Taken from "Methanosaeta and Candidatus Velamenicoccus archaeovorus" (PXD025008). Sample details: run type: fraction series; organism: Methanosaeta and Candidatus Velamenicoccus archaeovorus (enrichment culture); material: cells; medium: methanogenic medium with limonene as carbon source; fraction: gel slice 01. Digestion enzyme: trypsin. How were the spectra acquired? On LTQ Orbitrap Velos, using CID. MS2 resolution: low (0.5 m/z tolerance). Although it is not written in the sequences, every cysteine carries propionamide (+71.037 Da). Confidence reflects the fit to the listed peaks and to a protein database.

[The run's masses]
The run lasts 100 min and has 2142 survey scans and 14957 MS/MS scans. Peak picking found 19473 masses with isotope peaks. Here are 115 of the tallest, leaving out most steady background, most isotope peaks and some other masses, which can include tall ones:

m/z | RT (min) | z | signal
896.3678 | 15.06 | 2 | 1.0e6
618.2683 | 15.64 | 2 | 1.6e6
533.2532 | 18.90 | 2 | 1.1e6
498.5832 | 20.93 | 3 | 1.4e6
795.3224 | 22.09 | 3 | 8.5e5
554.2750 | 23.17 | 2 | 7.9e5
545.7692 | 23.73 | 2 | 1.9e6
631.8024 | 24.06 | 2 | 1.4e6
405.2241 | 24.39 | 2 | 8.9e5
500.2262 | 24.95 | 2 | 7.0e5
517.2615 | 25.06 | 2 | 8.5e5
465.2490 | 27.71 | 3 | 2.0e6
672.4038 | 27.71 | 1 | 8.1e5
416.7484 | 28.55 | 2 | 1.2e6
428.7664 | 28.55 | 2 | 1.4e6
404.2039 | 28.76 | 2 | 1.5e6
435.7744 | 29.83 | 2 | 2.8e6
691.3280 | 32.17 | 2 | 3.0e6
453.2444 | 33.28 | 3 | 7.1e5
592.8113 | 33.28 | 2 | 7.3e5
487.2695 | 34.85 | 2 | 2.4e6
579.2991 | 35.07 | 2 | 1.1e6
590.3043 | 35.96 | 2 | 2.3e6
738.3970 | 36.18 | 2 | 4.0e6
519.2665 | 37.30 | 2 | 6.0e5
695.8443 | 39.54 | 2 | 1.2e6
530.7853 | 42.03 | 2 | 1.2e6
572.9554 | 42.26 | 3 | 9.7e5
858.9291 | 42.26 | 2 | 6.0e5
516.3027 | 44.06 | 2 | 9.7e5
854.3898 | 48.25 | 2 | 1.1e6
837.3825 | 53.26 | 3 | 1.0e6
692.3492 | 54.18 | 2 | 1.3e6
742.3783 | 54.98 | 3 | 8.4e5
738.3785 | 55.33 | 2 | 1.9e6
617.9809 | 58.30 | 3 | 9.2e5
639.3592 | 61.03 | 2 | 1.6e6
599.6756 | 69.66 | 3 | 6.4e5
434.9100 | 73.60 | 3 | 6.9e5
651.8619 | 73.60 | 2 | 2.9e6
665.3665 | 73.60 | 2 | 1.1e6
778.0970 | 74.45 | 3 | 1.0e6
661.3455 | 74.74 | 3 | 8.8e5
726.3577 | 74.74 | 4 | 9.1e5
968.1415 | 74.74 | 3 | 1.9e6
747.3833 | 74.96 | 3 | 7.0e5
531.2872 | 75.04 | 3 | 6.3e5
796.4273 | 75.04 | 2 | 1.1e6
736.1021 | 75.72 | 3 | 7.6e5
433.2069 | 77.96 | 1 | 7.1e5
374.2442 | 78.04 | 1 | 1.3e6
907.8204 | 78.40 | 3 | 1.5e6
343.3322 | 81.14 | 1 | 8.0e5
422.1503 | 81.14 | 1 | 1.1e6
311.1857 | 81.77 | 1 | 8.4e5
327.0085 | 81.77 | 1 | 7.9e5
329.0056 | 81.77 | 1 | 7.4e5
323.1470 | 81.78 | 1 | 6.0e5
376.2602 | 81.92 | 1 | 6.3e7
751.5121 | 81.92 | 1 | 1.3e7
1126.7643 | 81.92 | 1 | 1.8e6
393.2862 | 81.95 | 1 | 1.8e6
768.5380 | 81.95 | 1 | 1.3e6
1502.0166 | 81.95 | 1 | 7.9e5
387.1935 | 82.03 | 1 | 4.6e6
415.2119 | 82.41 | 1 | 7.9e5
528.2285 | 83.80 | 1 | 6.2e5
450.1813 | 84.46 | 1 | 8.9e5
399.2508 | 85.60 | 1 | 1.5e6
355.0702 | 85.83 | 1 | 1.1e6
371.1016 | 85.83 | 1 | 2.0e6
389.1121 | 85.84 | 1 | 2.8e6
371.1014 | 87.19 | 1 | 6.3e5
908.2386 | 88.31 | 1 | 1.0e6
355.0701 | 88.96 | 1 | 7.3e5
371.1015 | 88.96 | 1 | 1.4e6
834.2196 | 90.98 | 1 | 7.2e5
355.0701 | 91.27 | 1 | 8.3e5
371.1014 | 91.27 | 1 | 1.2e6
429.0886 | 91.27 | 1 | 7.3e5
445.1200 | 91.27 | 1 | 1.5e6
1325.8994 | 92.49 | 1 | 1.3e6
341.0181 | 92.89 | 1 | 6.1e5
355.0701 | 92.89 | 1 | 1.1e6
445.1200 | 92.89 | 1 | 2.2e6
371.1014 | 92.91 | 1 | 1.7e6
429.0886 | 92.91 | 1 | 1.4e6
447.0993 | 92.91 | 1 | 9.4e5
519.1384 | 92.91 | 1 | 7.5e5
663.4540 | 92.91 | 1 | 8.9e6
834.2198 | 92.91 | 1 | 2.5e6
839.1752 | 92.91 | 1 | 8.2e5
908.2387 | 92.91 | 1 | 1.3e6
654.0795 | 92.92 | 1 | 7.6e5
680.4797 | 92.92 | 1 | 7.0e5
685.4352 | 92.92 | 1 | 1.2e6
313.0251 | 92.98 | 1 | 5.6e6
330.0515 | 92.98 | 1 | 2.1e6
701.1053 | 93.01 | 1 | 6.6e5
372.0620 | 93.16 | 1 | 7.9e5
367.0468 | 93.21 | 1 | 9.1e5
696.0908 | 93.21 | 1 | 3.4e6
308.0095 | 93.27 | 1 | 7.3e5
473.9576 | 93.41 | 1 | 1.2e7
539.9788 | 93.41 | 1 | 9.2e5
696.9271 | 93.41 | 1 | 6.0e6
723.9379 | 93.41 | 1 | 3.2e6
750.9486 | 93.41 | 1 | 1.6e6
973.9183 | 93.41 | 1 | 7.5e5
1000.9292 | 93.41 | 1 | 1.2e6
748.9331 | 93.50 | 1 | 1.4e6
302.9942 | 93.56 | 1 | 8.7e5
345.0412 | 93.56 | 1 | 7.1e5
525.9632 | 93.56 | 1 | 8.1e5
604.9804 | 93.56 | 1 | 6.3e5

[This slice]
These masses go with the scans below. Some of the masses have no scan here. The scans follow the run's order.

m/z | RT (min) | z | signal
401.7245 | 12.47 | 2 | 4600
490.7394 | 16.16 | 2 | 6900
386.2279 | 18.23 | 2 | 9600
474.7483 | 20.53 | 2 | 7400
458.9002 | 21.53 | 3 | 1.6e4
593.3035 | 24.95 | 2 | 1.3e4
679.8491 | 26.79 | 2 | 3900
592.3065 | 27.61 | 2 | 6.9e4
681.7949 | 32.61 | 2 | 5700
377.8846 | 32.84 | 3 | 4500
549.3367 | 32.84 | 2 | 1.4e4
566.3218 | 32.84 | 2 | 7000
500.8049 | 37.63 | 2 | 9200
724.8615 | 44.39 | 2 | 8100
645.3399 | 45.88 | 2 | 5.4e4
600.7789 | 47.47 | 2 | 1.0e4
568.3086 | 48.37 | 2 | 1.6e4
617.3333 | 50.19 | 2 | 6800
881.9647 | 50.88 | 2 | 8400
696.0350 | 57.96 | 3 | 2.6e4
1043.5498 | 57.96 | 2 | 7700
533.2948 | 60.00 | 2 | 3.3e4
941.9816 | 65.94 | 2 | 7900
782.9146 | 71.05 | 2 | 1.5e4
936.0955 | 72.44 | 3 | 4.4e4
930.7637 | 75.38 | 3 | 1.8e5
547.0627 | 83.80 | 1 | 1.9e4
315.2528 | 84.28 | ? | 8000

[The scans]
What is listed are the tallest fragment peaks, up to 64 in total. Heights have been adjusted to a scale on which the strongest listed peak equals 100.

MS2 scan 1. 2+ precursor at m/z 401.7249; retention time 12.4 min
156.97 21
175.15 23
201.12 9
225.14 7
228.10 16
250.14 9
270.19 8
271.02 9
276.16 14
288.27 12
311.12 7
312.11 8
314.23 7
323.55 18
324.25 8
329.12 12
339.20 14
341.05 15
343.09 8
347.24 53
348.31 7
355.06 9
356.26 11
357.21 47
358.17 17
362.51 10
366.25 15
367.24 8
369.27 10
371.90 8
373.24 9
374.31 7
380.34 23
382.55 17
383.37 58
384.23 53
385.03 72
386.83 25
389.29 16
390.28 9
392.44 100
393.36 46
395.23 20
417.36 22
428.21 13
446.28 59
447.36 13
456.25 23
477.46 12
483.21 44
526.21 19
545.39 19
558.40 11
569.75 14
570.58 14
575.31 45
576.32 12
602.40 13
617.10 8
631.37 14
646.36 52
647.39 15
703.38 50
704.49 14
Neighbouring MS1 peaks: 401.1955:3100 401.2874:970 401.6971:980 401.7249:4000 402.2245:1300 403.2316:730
Marked peaks: y1 +R = 175.15, y2 +T = 276.16, y3 +A = 347.24, y4 +V = 446.28, y5 +E = 575.31, y5++ = 288.27, y6 +A = 646.36, y7 +G = 703.38, b3 +VGA = 228.10, b4 +E = 357.21, b5 +V = 456.25, b4-H2O = 339.20, precursor-H2O++ = 392.44, y4 iso1 = 447.36, y5 iso1 = 576.32, y6 iso1 = 647.39, y7 iso1 = 704.49
Best match: VGAEVATR
P(correct): 0.99
Not ruled out: -

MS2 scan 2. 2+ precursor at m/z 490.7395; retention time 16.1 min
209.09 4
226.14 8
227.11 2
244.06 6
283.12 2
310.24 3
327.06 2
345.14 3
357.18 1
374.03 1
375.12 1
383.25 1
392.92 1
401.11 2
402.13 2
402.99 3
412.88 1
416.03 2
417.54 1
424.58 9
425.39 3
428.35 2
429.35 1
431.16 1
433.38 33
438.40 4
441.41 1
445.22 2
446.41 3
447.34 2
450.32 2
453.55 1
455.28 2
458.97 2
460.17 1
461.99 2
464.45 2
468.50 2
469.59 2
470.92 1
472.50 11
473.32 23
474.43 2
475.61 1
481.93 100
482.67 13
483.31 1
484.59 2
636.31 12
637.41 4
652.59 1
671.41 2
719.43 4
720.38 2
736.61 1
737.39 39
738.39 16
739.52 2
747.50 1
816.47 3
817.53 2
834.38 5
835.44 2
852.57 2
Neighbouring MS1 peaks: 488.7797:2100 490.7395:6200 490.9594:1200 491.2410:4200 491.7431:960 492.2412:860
Marked peaks: y2 +YK = 310.24, y3 +Y = 473.32, y4 +Y = 636.31, y5 +T = 737.39, y6++ +K = 433.38, b2 +DK = 244.06, b3 +T = 345.14, b6 +YYY = 834.38, y3-H2O = 455.28, y5-H2O = 719.43, b2-H2O = 226.14, b6-H2O = 816.47, precursor-H2O++ = 481.93, precursor-NH3++ = 482.67, y3 iso1 = 474.43, y4 iso1 = 637.41, y5 iso1 = 738.39, b6-H2O iso1 = 817.53, b6 iso1 = 835.44
Best match: DKTYYYK
P(correct): 0.99
Not ruled out: -

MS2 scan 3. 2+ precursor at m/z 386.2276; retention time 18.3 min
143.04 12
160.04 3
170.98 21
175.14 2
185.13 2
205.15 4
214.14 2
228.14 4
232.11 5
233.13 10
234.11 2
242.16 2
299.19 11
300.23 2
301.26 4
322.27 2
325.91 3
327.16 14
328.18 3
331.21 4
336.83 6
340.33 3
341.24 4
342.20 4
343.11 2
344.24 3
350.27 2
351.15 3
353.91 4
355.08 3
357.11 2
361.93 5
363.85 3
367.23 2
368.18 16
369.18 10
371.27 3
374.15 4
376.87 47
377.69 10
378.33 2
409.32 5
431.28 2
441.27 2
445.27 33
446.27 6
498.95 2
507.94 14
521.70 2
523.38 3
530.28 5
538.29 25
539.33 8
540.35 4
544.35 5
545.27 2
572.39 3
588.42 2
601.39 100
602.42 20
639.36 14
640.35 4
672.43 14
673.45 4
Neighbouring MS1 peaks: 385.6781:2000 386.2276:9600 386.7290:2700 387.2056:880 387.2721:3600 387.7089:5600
Marked peaks: y1 +R = 175.14, y2 +G = 232.11, y3 +V = 331.21, y4 +N = 445.27, y5 +V = 544.35, y6 +G = 601.39, y7 +A = 672.43, b2 +VA = 170.98, b3 +G = 228.14, b4 +V = 327.16, b5 +N = 441.27, b6 +V = 540.35, y2-H2O = 214.14, b6-NH3 = 523.38, a2 = 143.04, a4 = 299.19, precursor-H2O++ = 376.87, y4 iso1 = 446.27, y6 iso1 = 602.42, y7 iso1 = 673.45
Best match: VAGVNVGR
P(correct): 0.99
Not ruled out: -

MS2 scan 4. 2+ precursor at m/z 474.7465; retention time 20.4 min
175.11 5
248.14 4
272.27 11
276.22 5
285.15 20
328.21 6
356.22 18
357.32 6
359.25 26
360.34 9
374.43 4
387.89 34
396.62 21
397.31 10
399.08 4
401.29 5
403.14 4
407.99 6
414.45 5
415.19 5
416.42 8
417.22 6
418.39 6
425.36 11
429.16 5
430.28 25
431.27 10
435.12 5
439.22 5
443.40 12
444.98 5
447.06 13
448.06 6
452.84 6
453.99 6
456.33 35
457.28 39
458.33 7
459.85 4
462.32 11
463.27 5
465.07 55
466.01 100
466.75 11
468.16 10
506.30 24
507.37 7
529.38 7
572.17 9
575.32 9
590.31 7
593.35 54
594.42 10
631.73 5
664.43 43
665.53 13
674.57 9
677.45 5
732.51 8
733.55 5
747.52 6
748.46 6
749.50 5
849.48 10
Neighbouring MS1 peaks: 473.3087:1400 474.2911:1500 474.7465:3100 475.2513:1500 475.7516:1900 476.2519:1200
Marked peaks: y1 +R = 175.11, y2 +P = 272.27, y3 +S = 359.25, y4 +F = 506.30, y5 +S = 593.35, y6 +A = 664.43, y8 +GQ = 849.48, b3 +VGQ = 285.15, b4 +A = 356.22, b5 +S = 443.40, b6 +F = 590.31, b7 +S = 677.45, y5-H2O = 575.32, a4 = 328.21, y8++ or b5-H2O = 425.36, precursor-H2O++ = 466.01, b4 iso1 = 357.32, y3 iso1 = 360.34, y4 iso1 = 507.37, y5 iso1 = 594.42, y6 iso1 = 665.53
Best match: VGQASFSPR
P(correct): 0.99
Not ruled out: -

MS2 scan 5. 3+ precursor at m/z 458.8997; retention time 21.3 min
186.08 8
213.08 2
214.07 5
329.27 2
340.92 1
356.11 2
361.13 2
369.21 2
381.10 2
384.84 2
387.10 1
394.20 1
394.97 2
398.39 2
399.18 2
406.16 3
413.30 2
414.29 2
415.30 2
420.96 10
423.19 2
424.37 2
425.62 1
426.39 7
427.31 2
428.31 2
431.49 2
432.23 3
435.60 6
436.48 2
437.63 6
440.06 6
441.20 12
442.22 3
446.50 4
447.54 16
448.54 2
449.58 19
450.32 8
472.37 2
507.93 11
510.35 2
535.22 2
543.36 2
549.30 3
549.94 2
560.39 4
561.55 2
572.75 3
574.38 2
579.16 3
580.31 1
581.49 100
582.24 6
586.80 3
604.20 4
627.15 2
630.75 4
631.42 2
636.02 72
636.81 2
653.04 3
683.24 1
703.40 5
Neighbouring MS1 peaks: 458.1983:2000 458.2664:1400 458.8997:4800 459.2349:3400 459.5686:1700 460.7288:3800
Marked peaks: y10++ = 581.49, y11+++ +V = 420.96, b2 +NV = 214.07, b4 +M[+15.9949]A = 432.23, a2 = 186.08, y9++ or b9++ = 507.93
Best match: NVM[+15.9949]ANHLAM[+15.9949]ITK
P(correct): 0.95
Not ruled out: -

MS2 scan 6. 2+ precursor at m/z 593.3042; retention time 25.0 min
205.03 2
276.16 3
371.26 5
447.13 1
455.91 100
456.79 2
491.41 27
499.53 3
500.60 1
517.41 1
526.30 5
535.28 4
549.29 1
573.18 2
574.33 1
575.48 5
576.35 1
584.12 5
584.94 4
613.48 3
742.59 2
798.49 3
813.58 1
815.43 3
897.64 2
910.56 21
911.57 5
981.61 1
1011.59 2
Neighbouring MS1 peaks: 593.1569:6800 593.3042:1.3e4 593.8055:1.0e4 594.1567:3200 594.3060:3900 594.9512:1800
Marked peaks: y3 +PVR = 371.26, y4 +Q = 499.53, y5 +N = 613.48, y6 +E = 742.59, y8 +PA = 910.56, y8++ = 455.91, y9++ +A = 491.41, b3 +GFA = 276.16, b6 +PAE = 573.18, b8 +NQ = 815.43, b10 +PV = 1011.59, b8-NH3 = 798.49, y4 iso1 = 500.60, b6 iso1 = 574.33, y8 iso1 = 911.57
Best match: GFAPAENQPVR
P(correct): 0.99
Not ruled out: -

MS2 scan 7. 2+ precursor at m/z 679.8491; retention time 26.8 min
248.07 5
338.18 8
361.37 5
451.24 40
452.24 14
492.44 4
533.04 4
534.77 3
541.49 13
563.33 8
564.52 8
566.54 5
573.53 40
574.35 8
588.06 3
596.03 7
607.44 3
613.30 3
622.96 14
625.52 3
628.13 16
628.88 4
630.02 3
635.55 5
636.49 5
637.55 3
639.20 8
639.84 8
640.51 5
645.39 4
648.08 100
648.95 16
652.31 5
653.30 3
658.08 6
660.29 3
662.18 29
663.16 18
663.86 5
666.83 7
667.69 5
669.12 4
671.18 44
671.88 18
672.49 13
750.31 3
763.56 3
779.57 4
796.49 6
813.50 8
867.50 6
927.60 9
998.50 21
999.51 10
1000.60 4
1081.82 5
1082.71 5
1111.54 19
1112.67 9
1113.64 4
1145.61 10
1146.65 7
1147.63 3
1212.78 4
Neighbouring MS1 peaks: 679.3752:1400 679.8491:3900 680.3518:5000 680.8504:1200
Marked peaks: y2 +TK = 248.07, y3 +I = 361.37, y4 +M = 492.44, y5 +A = 563.33, y7 +HL = 813.50, y8 +N = 927.60, y10 +M[+15.9949]A = 1145.61, y10++ = 573.53, y11++ +V = 622.96, b8 = 867.50, b10 +MI = 1111.54, y10-H2O++ = 564.52, b9 or y9 = 998.50, precursor-H2O++ = 671.18, b10 iso1 = 1112.67, y10 iso1 = 1146.65
Best match: NVM[+15.9949]ANHLAMITK
P(correct): 0.99
Not ruled out: -

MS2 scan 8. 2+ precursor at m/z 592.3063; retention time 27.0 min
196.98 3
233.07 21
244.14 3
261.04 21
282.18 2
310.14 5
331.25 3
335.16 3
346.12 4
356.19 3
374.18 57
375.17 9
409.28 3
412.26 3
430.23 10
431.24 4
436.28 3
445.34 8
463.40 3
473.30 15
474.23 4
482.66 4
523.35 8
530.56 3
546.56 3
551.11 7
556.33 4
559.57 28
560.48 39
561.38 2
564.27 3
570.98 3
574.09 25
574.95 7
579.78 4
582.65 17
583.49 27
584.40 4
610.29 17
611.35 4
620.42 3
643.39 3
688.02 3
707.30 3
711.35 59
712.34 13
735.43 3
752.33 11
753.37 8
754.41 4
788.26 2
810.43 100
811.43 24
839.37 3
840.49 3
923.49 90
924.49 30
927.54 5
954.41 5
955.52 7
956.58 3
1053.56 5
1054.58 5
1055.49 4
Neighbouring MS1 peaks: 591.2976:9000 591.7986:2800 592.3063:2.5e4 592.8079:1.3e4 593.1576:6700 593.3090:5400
Marked peaks: y3 +GMK = 335.16, y4 +T = 436.28, y5 +S = 523.35, y6 +S = 610.29, y7 +T = 711.35, y8 +V = 810.43, y9 +I = 923.49, b2 +M[+15.9949]I = 261.04, b3 +I = 374.18, b4 +V = 473.30, b5-H2O = 556.33, b6-H2O = 643.39, a2 = 233.07, a4 = 445.34, precursor-H2O++ = 583.49, b3 iso1 = 375.17, b4 iso1 = 474.23, y6 iso1 = 611.35, y7 iso1 = 712.34, y8 iso1 = 811.43, y9 iso1 = 924.49
Best match: M[+15.9949]IIVTSSTGMK
P(correct): 0.99
Not ruled out: -

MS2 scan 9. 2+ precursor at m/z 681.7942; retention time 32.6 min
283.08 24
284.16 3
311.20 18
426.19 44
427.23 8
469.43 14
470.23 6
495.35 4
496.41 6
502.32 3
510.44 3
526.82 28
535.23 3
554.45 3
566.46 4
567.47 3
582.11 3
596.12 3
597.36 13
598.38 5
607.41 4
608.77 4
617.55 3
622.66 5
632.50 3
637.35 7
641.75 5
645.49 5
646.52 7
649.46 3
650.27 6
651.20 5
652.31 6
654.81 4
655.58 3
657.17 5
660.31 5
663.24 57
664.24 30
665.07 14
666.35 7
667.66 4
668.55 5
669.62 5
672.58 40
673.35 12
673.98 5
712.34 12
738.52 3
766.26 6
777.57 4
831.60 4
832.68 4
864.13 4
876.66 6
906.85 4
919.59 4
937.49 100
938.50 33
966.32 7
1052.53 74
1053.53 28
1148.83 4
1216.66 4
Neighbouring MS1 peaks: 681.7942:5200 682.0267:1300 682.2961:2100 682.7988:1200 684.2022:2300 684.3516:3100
Marked peaks: y4 = 496.41, y5 +T = 597.36, y6 +D = 712.34, y8 +PQ = 937.49, y8++ = 469.43, y9 +D = 1052.53, y9++ = 526.82, b2 +FY = 311.20, b3 +D = 426.19, b6 +PQD = 766.26, b10 = 1216.66, a2 = 283.08, a4 = 495.35, precursor-H2O++ = 672.58, b3 iso1 = 427.23, y5 iso1 = 598.38, y8 iso1 = 938.50, y9 iso1 = 1053.53
Best match: FYDPQDTGYEK
P(correct): 0.99
Not ruled out: -

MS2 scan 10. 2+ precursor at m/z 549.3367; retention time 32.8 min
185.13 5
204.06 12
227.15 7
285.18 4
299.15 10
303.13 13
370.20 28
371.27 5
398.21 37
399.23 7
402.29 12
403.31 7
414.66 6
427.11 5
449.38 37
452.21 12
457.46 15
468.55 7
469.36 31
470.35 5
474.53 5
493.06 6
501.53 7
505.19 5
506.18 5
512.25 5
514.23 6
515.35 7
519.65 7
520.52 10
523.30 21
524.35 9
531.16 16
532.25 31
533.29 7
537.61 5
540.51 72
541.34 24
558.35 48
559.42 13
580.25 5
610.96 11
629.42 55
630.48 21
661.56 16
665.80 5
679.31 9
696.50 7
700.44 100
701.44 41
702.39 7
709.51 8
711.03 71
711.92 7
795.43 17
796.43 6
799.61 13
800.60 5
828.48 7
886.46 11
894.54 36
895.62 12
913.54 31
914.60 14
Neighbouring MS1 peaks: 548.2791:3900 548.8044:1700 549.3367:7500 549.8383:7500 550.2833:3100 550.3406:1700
Marked peaks: y2 +GK = 204.06, y3 +V = 303.13, y4 +V = 402.29, y6 +GV = 558.35, y7 +A = 629.42, y8 +A = 700.44, y9 +V = 799.61, y10 +N = 913.54, y10++ = 457.46, b2 +IA = 185.13, b3 +N = 299.15, b4 +V = 398.21, b5 +A = 469.36, b8 +AGV = 696.50, b9 +V = 795.43, b10 +V = 894.54, y3-H2O = 285.18, b5-NH3 = 452.21, b6-NH3 = 523.30, b7-NH3 = 580.25, b8-NH3 = 679.31, a4 = 370.20, precursor-H2O++ = 540.51, b4 iso1 = 399.23, b5 iso1 = 470.35, b6-NH3 iso1 = 524.35, y6 iso1 = 559.42, y7 iso1 = 630.48, y8 iso1 = 701.44, b9 iso1 = 796.43, y9 iso1 = 800.60, b10 iso1 = 895.62, y10 iso1 = 914.60
Best match: IANVAAGVVVGK
P(correct): 0.99
Not ruled out: -

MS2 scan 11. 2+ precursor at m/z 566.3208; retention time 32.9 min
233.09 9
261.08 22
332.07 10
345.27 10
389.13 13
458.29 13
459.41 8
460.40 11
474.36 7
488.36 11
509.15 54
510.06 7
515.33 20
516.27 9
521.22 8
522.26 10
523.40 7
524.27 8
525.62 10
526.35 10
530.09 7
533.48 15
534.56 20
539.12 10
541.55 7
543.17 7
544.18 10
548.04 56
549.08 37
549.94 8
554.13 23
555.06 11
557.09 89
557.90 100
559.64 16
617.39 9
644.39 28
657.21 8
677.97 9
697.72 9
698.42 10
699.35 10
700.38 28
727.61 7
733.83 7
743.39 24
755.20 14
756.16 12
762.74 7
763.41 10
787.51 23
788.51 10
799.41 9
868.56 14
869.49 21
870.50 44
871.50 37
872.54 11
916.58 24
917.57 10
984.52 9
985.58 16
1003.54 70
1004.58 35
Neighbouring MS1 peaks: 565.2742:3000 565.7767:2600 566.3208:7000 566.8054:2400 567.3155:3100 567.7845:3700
Marked peaks: y4 = 458.29, y6 +EL = 700.38, y7 +S = 787.51, y8 +E = 916.58, y9 +S = 1003.54, y9-H2O = 985.58, b5-H2O = 543.17, b5-NH3 = 544.18, y3 or b3 = 345.27, precursor-H2O++ = 557.09, y7 iso1 = 788.51, y8 iso1 = 917.57, y9 iso1 = 1004.58
Best match: KSESELLGLR
P(correct): 0.99
Not ruled out: -

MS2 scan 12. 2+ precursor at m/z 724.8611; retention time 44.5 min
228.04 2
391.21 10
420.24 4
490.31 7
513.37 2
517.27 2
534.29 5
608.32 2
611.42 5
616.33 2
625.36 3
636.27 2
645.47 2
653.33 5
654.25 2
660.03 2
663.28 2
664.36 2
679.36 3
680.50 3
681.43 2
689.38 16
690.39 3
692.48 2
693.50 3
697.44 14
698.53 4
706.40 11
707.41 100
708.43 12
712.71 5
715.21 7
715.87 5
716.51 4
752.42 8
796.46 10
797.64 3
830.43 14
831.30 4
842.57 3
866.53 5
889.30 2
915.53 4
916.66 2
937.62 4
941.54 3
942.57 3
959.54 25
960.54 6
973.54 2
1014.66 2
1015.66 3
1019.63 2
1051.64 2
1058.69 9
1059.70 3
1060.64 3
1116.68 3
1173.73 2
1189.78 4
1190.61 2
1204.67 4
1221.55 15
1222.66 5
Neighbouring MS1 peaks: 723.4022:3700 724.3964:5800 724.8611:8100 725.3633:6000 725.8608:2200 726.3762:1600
Marked peaks: y4 = 420.24, y5 +N = 534.29, y6 +Y = 697.44, y7 +V = 796.46, y8 +Y = 959.54, y9 +V = 1058.69, y10 +Y = 1221.55, y10++ = 611.42, b3 +NIY = 391.21, b4 +V = 490.31, b5 +Y = 653.33, b6 +V = 752.42, b7 +Y = 915.53, b9 +NS = 1116.68, y5-NH3 = 517.27, y6-H2O = 679.36, y8-H2O = 941.54, y10-NH3 = 1204.67, b5-NH3 = 636.27, a5 = 625.36, precursor-H2O++ = 715.87, b5 iso1 = 654.25, y6 iso1 = 698.53, y7 iso1 = 797.64, b7 iso1 = 916.66, y8 iso1 = 960.54, y9 iso1 = 1059.70, y10 iso1 = 1222.66
Best match: NIYVYVYNSGTR
P(correct): 0.99
Not ruled out: -

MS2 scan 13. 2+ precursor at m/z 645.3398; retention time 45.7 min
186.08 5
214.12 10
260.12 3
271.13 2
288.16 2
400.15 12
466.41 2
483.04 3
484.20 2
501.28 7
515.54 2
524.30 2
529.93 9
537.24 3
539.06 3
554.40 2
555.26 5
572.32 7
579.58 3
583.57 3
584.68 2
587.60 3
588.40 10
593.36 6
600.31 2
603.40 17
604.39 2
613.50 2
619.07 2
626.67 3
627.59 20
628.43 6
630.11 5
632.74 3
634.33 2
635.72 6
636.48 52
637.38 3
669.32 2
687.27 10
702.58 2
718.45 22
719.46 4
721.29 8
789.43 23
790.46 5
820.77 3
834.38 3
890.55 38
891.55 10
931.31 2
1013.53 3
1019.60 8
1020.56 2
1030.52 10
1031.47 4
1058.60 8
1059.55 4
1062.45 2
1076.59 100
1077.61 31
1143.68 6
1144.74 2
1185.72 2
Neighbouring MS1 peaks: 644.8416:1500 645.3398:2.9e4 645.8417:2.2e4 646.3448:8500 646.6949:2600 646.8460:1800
Marked peaks: y2 +IK = 260.12, y5 +PFV = 603.40, y6 +D = 718.45, y7 +A = 789.43, y8 +T = 890.55, y9 +E = 1019.60, y10 +G = 1076.59, y11++ +V = 588.40, b2 +NV = 214.12, b3 +G = 271.13, b4 +E = 400.15, b5 +T = 501.28, b6 +A = 572.32, b7 +D = 687.27, b10 +PFV = 1030.52, b11 +I = 1143.68, y10-H2O = 1058.60, y10-H2O++ = 529.93, b6-H2O = 554.40, b6-NH3 = 555.26, b7-H2O = 669.32, b10-NH3 = 1013.53, a2 = 186.08, precursor-H2O++ = 636.48, y5 iso1 = 604.39, y6 iso1 = 719.46, y7 iso1 = 790.46, y8 iso1 = 891.55, y9 iso1 = 1020.56, b10 iso1 = 1031.47, y10 iso1 = 1077.61, b11 iso1 = 1144.74
Best match: NVGETADPFVIK
P(correct): 0.99
Not ruled out: -

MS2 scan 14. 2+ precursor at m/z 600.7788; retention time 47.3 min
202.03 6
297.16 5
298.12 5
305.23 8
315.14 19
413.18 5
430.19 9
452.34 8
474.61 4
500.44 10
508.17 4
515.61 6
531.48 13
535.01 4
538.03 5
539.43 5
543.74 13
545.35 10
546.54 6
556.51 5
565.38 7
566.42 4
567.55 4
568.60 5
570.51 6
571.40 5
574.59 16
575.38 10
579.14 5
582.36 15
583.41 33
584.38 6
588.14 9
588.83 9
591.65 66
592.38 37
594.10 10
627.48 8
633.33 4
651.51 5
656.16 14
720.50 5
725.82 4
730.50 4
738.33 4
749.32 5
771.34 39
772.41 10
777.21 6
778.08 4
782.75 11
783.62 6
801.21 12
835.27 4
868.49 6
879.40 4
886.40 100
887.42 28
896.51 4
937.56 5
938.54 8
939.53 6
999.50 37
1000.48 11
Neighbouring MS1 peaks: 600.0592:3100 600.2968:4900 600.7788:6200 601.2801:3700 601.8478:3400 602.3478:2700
Marked peaks: y3 +SAK = 305.23, y4 +F = 452.34, y7 +N[+0.9840]GF = 771.34, y8 +D = 886.40, y9 +L = 999.50, y9++ = 500.44, y10++ +S = 543.74, b2 +NS = 202.03, b3 +L = 315.14, b4 +D = 430.19, b5 +N[+0.9840] = 545.35, b7 +GF = 749.32, b8 +F = 896.51, y5-NH3 = 582.36, b3-H2O = 297.16, b4-NH3 = 413.18, b8-NH3 = 879.40, precursor-H2O++ = 591.65, y7 iso1 = 772.41, y8 iso1 = 887.42, y9 iso1 = 1000.48
Best match: NSLDN[+0.9840]GFFSAK
P(correct): 0.99
Not ruled out: -

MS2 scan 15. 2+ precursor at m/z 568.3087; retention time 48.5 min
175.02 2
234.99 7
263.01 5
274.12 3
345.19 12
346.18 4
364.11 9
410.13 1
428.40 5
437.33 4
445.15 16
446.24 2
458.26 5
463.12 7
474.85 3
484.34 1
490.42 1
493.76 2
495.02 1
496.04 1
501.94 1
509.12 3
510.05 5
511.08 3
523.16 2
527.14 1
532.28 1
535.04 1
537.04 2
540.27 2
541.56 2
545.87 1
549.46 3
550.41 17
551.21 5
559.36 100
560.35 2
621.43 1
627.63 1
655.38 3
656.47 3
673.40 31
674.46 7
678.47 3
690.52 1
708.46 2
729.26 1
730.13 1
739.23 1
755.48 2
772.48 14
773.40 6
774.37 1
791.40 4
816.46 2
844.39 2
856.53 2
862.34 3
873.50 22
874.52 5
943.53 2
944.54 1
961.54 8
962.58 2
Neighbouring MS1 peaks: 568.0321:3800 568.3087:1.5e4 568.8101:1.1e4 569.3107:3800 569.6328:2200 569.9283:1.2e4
Marked peaks: y1 +R = 175.02, y2 +V = 274.12, y3 +A = 345.19, y4 +L = 458.26, y6 +NT = 673.40, y7 +V = 772.48, y8 +T = 873.50, y8++ = 437.33, b2 +DF = 263.01, b3 +T = 364.11, b4 +V = 463.12, b7 +NTL = 791.40, b8 +A = 862.34, b9 +V = 961.54, y6-H2O = 655.38, b4-H2O = 445.15, b9-H2O = 943.53, a2 = 234.99, b4-H2O iso1 = 446.24, y6 iso1 = 674.46, y8 iso1 = 874.52, b9 iso1 = 962.58
Best match: DFTVNTLAVR
P(correct): 0.99
Not ruled out: -

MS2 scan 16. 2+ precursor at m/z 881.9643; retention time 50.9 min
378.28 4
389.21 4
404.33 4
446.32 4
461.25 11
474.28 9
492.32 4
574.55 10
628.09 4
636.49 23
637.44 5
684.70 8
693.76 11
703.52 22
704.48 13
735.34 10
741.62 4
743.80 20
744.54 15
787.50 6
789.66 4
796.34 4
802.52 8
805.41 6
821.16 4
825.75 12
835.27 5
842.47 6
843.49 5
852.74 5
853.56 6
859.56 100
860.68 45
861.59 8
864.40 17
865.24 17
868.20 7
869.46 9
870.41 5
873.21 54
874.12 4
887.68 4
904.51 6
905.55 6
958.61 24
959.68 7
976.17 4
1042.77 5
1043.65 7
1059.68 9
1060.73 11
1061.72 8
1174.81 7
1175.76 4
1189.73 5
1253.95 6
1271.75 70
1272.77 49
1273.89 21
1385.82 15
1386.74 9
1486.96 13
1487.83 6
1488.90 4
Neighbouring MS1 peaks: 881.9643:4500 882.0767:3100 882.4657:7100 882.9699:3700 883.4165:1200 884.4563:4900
Marked peaks: y4 = 404.33, y5 +G = 461.25, y6 +L = 574.55, y7 +E = 703.52, y8 +V = 802.52, y9 +G = 859.56, y10 +V = 958.61, y11 +T = 1059.68, y12 +D = 1174.81, y13 +P = 1271.75, y13++ = 636.49, y14 +N = 1385.82, y14++ = 693.76, y15 +T = 1486.96, y16++ +Y = 825.75, b3 +IYT = 378.28, b4 +N = 492.32, b7 +PDT = 805.41, b8 +V = 904.51, b10 +GV = 1060.73, b11 +E = 1189.73, y9-NH3 = 842.47, y14-H2O++ = 684.70, b4-H2O = 474.28, b7-H2O = 787.50, b10-NH3 = 1043.65, precursor-H2O++ = 873.21, y9 iso1 = 860.68, y10 iso1 = 959.68, b10 iso1 = 1061.72, y12 iso1 = 1175.76, y13 iso1 = 1272.77, y14 iso1 = 1386.74, y15 iso1 = 1487.83
Best match: IYTNPDTVGVELGGSLK
P(correct): 0.99
Not ruled out: -

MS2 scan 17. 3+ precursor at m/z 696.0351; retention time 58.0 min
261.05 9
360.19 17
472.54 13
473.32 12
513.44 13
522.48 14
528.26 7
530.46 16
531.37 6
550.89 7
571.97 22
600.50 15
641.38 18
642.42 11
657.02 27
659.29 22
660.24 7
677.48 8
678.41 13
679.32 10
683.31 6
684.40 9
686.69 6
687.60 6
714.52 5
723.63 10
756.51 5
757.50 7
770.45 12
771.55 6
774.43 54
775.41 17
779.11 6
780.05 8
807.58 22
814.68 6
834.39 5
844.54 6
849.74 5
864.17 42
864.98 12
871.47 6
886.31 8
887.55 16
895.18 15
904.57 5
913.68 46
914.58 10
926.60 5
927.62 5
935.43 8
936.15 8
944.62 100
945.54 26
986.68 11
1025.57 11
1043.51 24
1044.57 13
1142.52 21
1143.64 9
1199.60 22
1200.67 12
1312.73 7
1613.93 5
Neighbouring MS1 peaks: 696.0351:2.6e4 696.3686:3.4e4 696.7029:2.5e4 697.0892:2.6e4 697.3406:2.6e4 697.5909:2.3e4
Marked peaks: y2 +NK = 261.05, y3 +V = 360.19, y4 +I = 473.32, y5 +G = 530.46, y7 +DE = 774.43, y8 +I = 887.55, y11++ +GVG = 550.89, y14++ +EDT = 723.63, y15++ +I = 780.05, y16++ +E = 844.54, y17++ +T = 895.18, b5 = 528.26, b6 +I = 641.38, b7 +E = 770.45, b11 = 1142.52, b11++ = 571.97, b12 +G = 1199.60, b12++ = 600.50, b13 +I = 1312.73, b13++ = 657.02, b15++ +DE = 779.11, b16 +G = 1613.93, b16++ = 807.58, b17++ +I = 864.17, b18++ +V = 913.68, y7-H2O = 756.51, y9-H2O = 926.60, y18-H2O++ = 935.43, b18-H2O++ = 904.57, b10-H2O++ or y10-H2O++ = 513.44, y10++ or b10++ = 522.48, y6 or y13++ = 659.29, y18++ or y9 = 944.62, y10-H2O or b10-H2O = 1025.57, b10 or y10 = 1043.51, y5 iso1 = 531.37, b7 iso1 = 771.55, y7 iso1 = 775.41, b11 iso1 = 1143.64, b12 iso1 = 1200.67
Best match: VVVTEIEDTGVGIDEGIVNK
P(correct): 0.99
Not ruled out: -

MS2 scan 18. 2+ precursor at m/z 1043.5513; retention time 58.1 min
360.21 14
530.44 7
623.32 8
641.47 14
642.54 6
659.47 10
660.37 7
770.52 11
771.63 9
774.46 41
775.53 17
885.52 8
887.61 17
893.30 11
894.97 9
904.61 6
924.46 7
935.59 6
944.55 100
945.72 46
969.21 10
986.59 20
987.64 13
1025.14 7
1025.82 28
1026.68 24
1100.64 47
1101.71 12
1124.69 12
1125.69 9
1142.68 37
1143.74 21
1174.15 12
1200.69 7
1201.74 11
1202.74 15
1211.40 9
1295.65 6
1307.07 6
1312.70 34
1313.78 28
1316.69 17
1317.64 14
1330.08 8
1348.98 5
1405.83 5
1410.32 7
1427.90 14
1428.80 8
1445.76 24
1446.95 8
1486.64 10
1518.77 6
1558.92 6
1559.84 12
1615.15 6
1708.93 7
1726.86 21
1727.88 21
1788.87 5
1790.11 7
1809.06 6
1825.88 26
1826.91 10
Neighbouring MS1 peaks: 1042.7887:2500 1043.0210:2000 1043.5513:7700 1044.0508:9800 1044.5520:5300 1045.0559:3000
Same neutral mass as scan 17, in a different charge state and at about the same time. Recurring here: scan 17's b7, b11, b13, y3, y5, y7, y8 and y17++.
Marked peaks: y3 +VNK = 360.21, y5 +GI = 530.44, y6 +E = 659.47, y7 +D = 774.46, y8 +I = 887.61, y9 +G = 944.55, y11 +GV = 1100.64, y12 +T = 1201.74, y13 +D = 1316.69, y14 +E = 1445.76, y15 +I = 1558.92, y17 +TE = 1788.87, y17++ = 894.97, b6 = 641.47, b7 +E = 770.52, b8 +D = 885.52, b9 +T = 986.59, b11 +GV = 1142.68, b13 +GI = 1312.70, b14 +D = 1427.90, b17 +EGI = 1726.86, b18 +V = 1825.88, y18-H2O++ = 935.59, b6-H2O = 623.32, b11-H2O = 1124.69, b13-NH3 = 1295.65, b17-H2O = 1708.93, b18-NH3 = 1809.06, b6 iso1 = 642.54, y7 iso1 = 775.53, y9 iso1 = 945.72, b9 iso1 = 987.64, y11 iso1 = 1101.71, b11-H2O iso1 = 1125.69, b11 iso1 = 1143.74, b13 iso1 = 1313.78, y13 iso1 = 1317.64, b14 iso1 = 1428.80, y14 iso1 = 1446.95, b17 iso1 = 1727.88, b18 iso1 = 1826.91
Best match: VVVTEIEDTGVGIDEGIVNK
P(correct): 0.99
Not ruled out: -

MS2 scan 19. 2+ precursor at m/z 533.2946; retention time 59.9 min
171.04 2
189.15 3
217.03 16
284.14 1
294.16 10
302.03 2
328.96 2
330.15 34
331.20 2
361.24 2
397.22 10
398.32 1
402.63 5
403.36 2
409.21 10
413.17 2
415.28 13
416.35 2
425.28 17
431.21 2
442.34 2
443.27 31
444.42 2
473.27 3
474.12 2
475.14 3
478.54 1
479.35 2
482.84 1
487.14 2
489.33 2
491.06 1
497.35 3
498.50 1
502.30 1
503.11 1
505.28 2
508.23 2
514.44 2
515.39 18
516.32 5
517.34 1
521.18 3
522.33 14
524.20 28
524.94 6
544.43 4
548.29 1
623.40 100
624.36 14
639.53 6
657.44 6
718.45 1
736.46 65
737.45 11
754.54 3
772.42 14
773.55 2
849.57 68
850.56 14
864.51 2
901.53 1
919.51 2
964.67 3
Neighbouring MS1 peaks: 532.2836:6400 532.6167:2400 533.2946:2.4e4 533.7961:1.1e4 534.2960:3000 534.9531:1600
Marked peaks: y2 +FK = 294.16, y3 +D = 409.21, y4 +L = 522.33, y5 +T = 623.40, y6 +I = 736.46, y7 +L = 849.57, y8 +D = 964.67, b2 +TD = 217.03, b3 +L = 330.15, b4 +I = 443.27, b5 +T = 544.43, b6 +L = 657.44, b7 +D = 772.42, b8 +F = 919.51, y4-NH3 = 505.28, b6-H2O = 639.53, b7-H2O = 754.54, a2 = 189.15, a4 = 415.28, b4-H2O or y7++ = 425.28, precursor-H2O++ = 524.20, b4 iso1 = 444.42, y5 iso1 = 624.36, y6 iso1 = 737.45, b7 iso1 = 773.55, y7 iso1 = 850.56
Best match: TDLITLDFK
P(correct): 0.99
Not ruled out: -

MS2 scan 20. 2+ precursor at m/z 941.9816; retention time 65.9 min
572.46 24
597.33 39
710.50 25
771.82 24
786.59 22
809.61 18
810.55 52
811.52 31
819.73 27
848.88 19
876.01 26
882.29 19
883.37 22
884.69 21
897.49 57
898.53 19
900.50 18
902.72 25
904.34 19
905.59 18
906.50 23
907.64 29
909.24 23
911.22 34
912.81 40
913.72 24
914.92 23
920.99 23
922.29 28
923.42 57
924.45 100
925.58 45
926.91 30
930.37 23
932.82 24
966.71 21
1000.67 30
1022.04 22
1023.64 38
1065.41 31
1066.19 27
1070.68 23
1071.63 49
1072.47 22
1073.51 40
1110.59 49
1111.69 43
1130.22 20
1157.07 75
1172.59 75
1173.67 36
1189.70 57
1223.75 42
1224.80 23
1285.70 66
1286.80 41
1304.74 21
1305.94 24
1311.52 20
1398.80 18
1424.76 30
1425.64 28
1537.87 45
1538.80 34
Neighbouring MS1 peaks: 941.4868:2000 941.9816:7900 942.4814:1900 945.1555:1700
Marked peaks: y8 = 1000.67, y9 +A = 1071.63, y10 +T = 1172.59, y11 +I = 1285.70, y12 +I = 1398.80, b6 = 597.33, b7 +I = 710.50, y9 iso1 = 1072.47, y10 iso1 = 1173.67, y11 iso1 = 1286.80
Best match: APDAEIITADVTFVEYK isolated at M+1
P(correct): 0.80
Not ruled out: -

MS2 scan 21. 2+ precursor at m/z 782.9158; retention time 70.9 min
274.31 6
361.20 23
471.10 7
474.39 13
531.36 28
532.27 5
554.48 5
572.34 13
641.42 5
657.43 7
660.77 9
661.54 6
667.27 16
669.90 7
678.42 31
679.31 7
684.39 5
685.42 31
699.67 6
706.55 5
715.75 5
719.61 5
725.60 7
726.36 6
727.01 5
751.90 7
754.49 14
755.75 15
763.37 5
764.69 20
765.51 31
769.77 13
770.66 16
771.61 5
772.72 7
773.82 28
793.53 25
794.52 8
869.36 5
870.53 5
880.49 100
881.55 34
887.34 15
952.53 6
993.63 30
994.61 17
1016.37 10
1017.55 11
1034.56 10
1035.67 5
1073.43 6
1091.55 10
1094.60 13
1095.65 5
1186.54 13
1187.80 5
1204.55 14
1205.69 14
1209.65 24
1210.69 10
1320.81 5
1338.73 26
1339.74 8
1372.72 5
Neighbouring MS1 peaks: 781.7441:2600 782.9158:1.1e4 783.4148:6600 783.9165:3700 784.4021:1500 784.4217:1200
Marked peaks: y2 +VR = 274.31, y3 +S = 361.20, y4 +L = 474.39, y5 +G = 531.36, y6 +F = 678.42, y7 +D = 793.53, y8 +S = 880.49, y9 +L = 993.63, y10 +T = 1094.60, y11 +D = 1209.65, y12 +E = 1338.73, y12++ = 669.90, b5 = 572.34, b6 +L = 685.42, b8 +SD = 887.34, b9 +F = 1034.56, b10 +G = 1091.55, b11 +L = 1204.55, y12-H2O = 1320.81, b6-H2O = 667.27, b7-H2O = 754.49, b11-H2O = 1186.54, b13-H2O = 1372.72, a6 = 657.43, precursor-H2O++ = 773.82, y5 iso1 = 532.27, y6 iso1 = 679.31, y7 iso1 = 794.52, y8 iso1 = 881.55, y9 iso1 = 994.61, b9 iso1 = 1035.67, y10 iso1 = 1095.65, y11 iso1 = 1210.69, y12 iso1 = 1339.74
Best match: ILEDTLSDFGLSVR
P(correct): 0.99
Not ruled out: -

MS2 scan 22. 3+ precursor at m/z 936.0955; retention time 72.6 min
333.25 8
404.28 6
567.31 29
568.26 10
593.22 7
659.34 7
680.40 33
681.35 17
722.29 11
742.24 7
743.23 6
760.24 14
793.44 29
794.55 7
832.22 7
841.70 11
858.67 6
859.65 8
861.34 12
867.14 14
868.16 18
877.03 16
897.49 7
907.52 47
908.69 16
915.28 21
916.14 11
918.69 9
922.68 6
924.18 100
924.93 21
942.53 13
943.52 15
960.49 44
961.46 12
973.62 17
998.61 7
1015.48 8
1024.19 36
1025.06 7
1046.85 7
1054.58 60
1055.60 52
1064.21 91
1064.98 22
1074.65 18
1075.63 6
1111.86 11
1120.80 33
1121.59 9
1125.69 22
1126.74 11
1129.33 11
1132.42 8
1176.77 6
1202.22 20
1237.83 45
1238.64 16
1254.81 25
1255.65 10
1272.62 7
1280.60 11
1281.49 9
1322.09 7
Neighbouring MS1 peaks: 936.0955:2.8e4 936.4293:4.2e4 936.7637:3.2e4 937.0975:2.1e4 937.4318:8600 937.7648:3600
Marked peaks: y3 +SVK = 333.25, y4 +A = 404.28, y5 +Y = 567.31, y6 +I = 680.40, y7 +I = 793.44, y8 +N = 907.52, y9 +F = 1054.58, y10 +A = 1125.69, y11 +E = 1254.81, y15++ = 867.14, y16++ +N = 924.18, y17++ +V = 973.62, y18++ +T = 1024.19, y19++ +T = 1074.65, y20++ +D = 1132.42, b6 = 659.34, b7 +T = 760.24, b8 +T = 861.34, b9 +V = 960.49, b15++ = 841.70, b16++ +A = 877.03, b19++ +FNI = 1064.21, b20++ +I = 1120.80, b21++ +Y = 1202.22, b22++ +A = 1237.83, b7-H2O = 742.24, b18-H2O++ = 998.61, y5 iso1 = 568.26, y6 iso1 = 681.35, y7 iso1 = 794.55, y8 iso1 = 908.69, b9 iso1 = 961.46, y10 iso1 = 1126.74, y11 iso1 = 1255.65
Best match: VSNQDDTTVNDM[+15.9949]SEEAFNIIYASVK
P(correct): 0.99
Not ruled out: -

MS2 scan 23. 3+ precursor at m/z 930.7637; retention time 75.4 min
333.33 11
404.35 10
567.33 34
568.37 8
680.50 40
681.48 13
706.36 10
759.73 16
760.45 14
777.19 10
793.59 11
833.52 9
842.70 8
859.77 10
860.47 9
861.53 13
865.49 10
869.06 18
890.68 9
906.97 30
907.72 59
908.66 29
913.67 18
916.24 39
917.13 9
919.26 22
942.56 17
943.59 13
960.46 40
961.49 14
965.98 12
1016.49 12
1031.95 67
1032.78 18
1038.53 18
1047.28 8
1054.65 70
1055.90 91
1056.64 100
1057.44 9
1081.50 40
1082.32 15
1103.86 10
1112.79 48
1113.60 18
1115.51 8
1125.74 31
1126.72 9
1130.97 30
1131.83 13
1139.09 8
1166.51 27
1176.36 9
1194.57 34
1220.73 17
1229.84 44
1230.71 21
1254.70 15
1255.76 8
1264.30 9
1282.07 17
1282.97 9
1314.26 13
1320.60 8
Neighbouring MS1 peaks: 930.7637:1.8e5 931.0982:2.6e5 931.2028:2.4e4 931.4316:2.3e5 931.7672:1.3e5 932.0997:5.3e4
Relative to scan 22, the neutral mass is about 16.00 Da lighter. Recurring here: that scan's y4, y5, y6, y7, y8, y9, y10 and y11. Moved by the same mass, divided by the ion's charge: scan 22's b15++ to 833.52, b16++ to 869.06, b19++ to 1055.90, b20++ to 1112.79, b22++ to 1229.84.
Marked peaks: y3 +SVK = 333.33, y4 +A = 404.35, y5 +Y = 567.33, y6 +I = 680.50, y7 +I = 793.59, y8 +N = 907.72, y9 +F = 1054.65, y10 +A = 1125.74, y11 +E = 1254.70, y16++ = 916.24, b7 = 760.45, b8 +T = 861.53, b9 +V = 960.46, b12 +NDM = 1320.60, b15++ +SEE = 833.52, b16++ +A = 869.06, b19++ +FNI = 1055.90, b20++ +I = 1112.79, b22++ +YA = 1229.84, b22-H2O++ = 1220.73, b23-H2O++ = 1264.30, b17++ or b9-H2O = 942.56, y5 iso1 = 568.37, y6 iso1 = 681.48, y8 iso1 = 908.66, b9 iso1 = 961.49, y10 iso1 = 1126.72, y11 iso1 = 1255.76
Best match: VSNQDDTTVNDMSEEAFNIIYASVK
P(correct): 0.99
Not ruled out: -

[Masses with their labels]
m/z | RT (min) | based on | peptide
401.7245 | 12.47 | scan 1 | VGAEVATR
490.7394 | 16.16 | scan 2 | DKTYYYK
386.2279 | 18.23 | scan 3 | VAGVNVGR
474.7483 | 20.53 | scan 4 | VGQASFSPR
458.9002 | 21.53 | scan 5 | NVM[+15.9949]ANHLAM[+15.9949]ITK
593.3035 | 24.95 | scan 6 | GFAPAENQPVR
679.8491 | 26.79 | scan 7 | NVM[+15.9949]ANHLAMITK
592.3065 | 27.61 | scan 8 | M[+15.9949]IIVTSSTGMK
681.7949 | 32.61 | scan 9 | FYDPQDTGYEK
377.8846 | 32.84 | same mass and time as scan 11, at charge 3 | KSESELLGLR
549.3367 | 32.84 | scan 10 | IANVAAGVVVGK
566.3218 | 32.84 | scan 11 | KSESELLGLR
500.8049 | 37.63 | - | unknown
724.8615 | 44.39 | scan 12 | NIYVYVYNSGTR
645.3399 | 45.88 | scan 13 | NVGETADPFVIK
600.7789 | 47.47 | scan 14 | NSLDN[+0.9840]GFFSAK
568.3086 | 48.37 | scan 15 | DFTVNTLAVR
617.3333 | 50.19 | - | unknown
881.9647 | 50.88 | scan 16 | IYTNPDTVGVELGGSLK
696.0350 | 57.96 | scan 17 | VVVTEIEDTGVGIDEGIVNK
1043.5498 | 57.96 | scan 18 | VVVTEIEDTGVGIDEGIVNK
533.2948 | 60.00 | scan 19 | TDLITLDFK
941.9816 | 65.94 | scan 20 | APDAEIITADVTFVEYK isolated at M+1 (uncertain)
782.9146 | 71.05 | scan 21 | ILEDTLSDFGLSVR
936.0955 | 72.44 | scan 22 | VSNQDDTTVNDM[+15.9949]SEEAFNIIYASVK
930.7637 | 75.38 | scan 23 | VSNQDDTTVNDMSEEAFNIIYASVK
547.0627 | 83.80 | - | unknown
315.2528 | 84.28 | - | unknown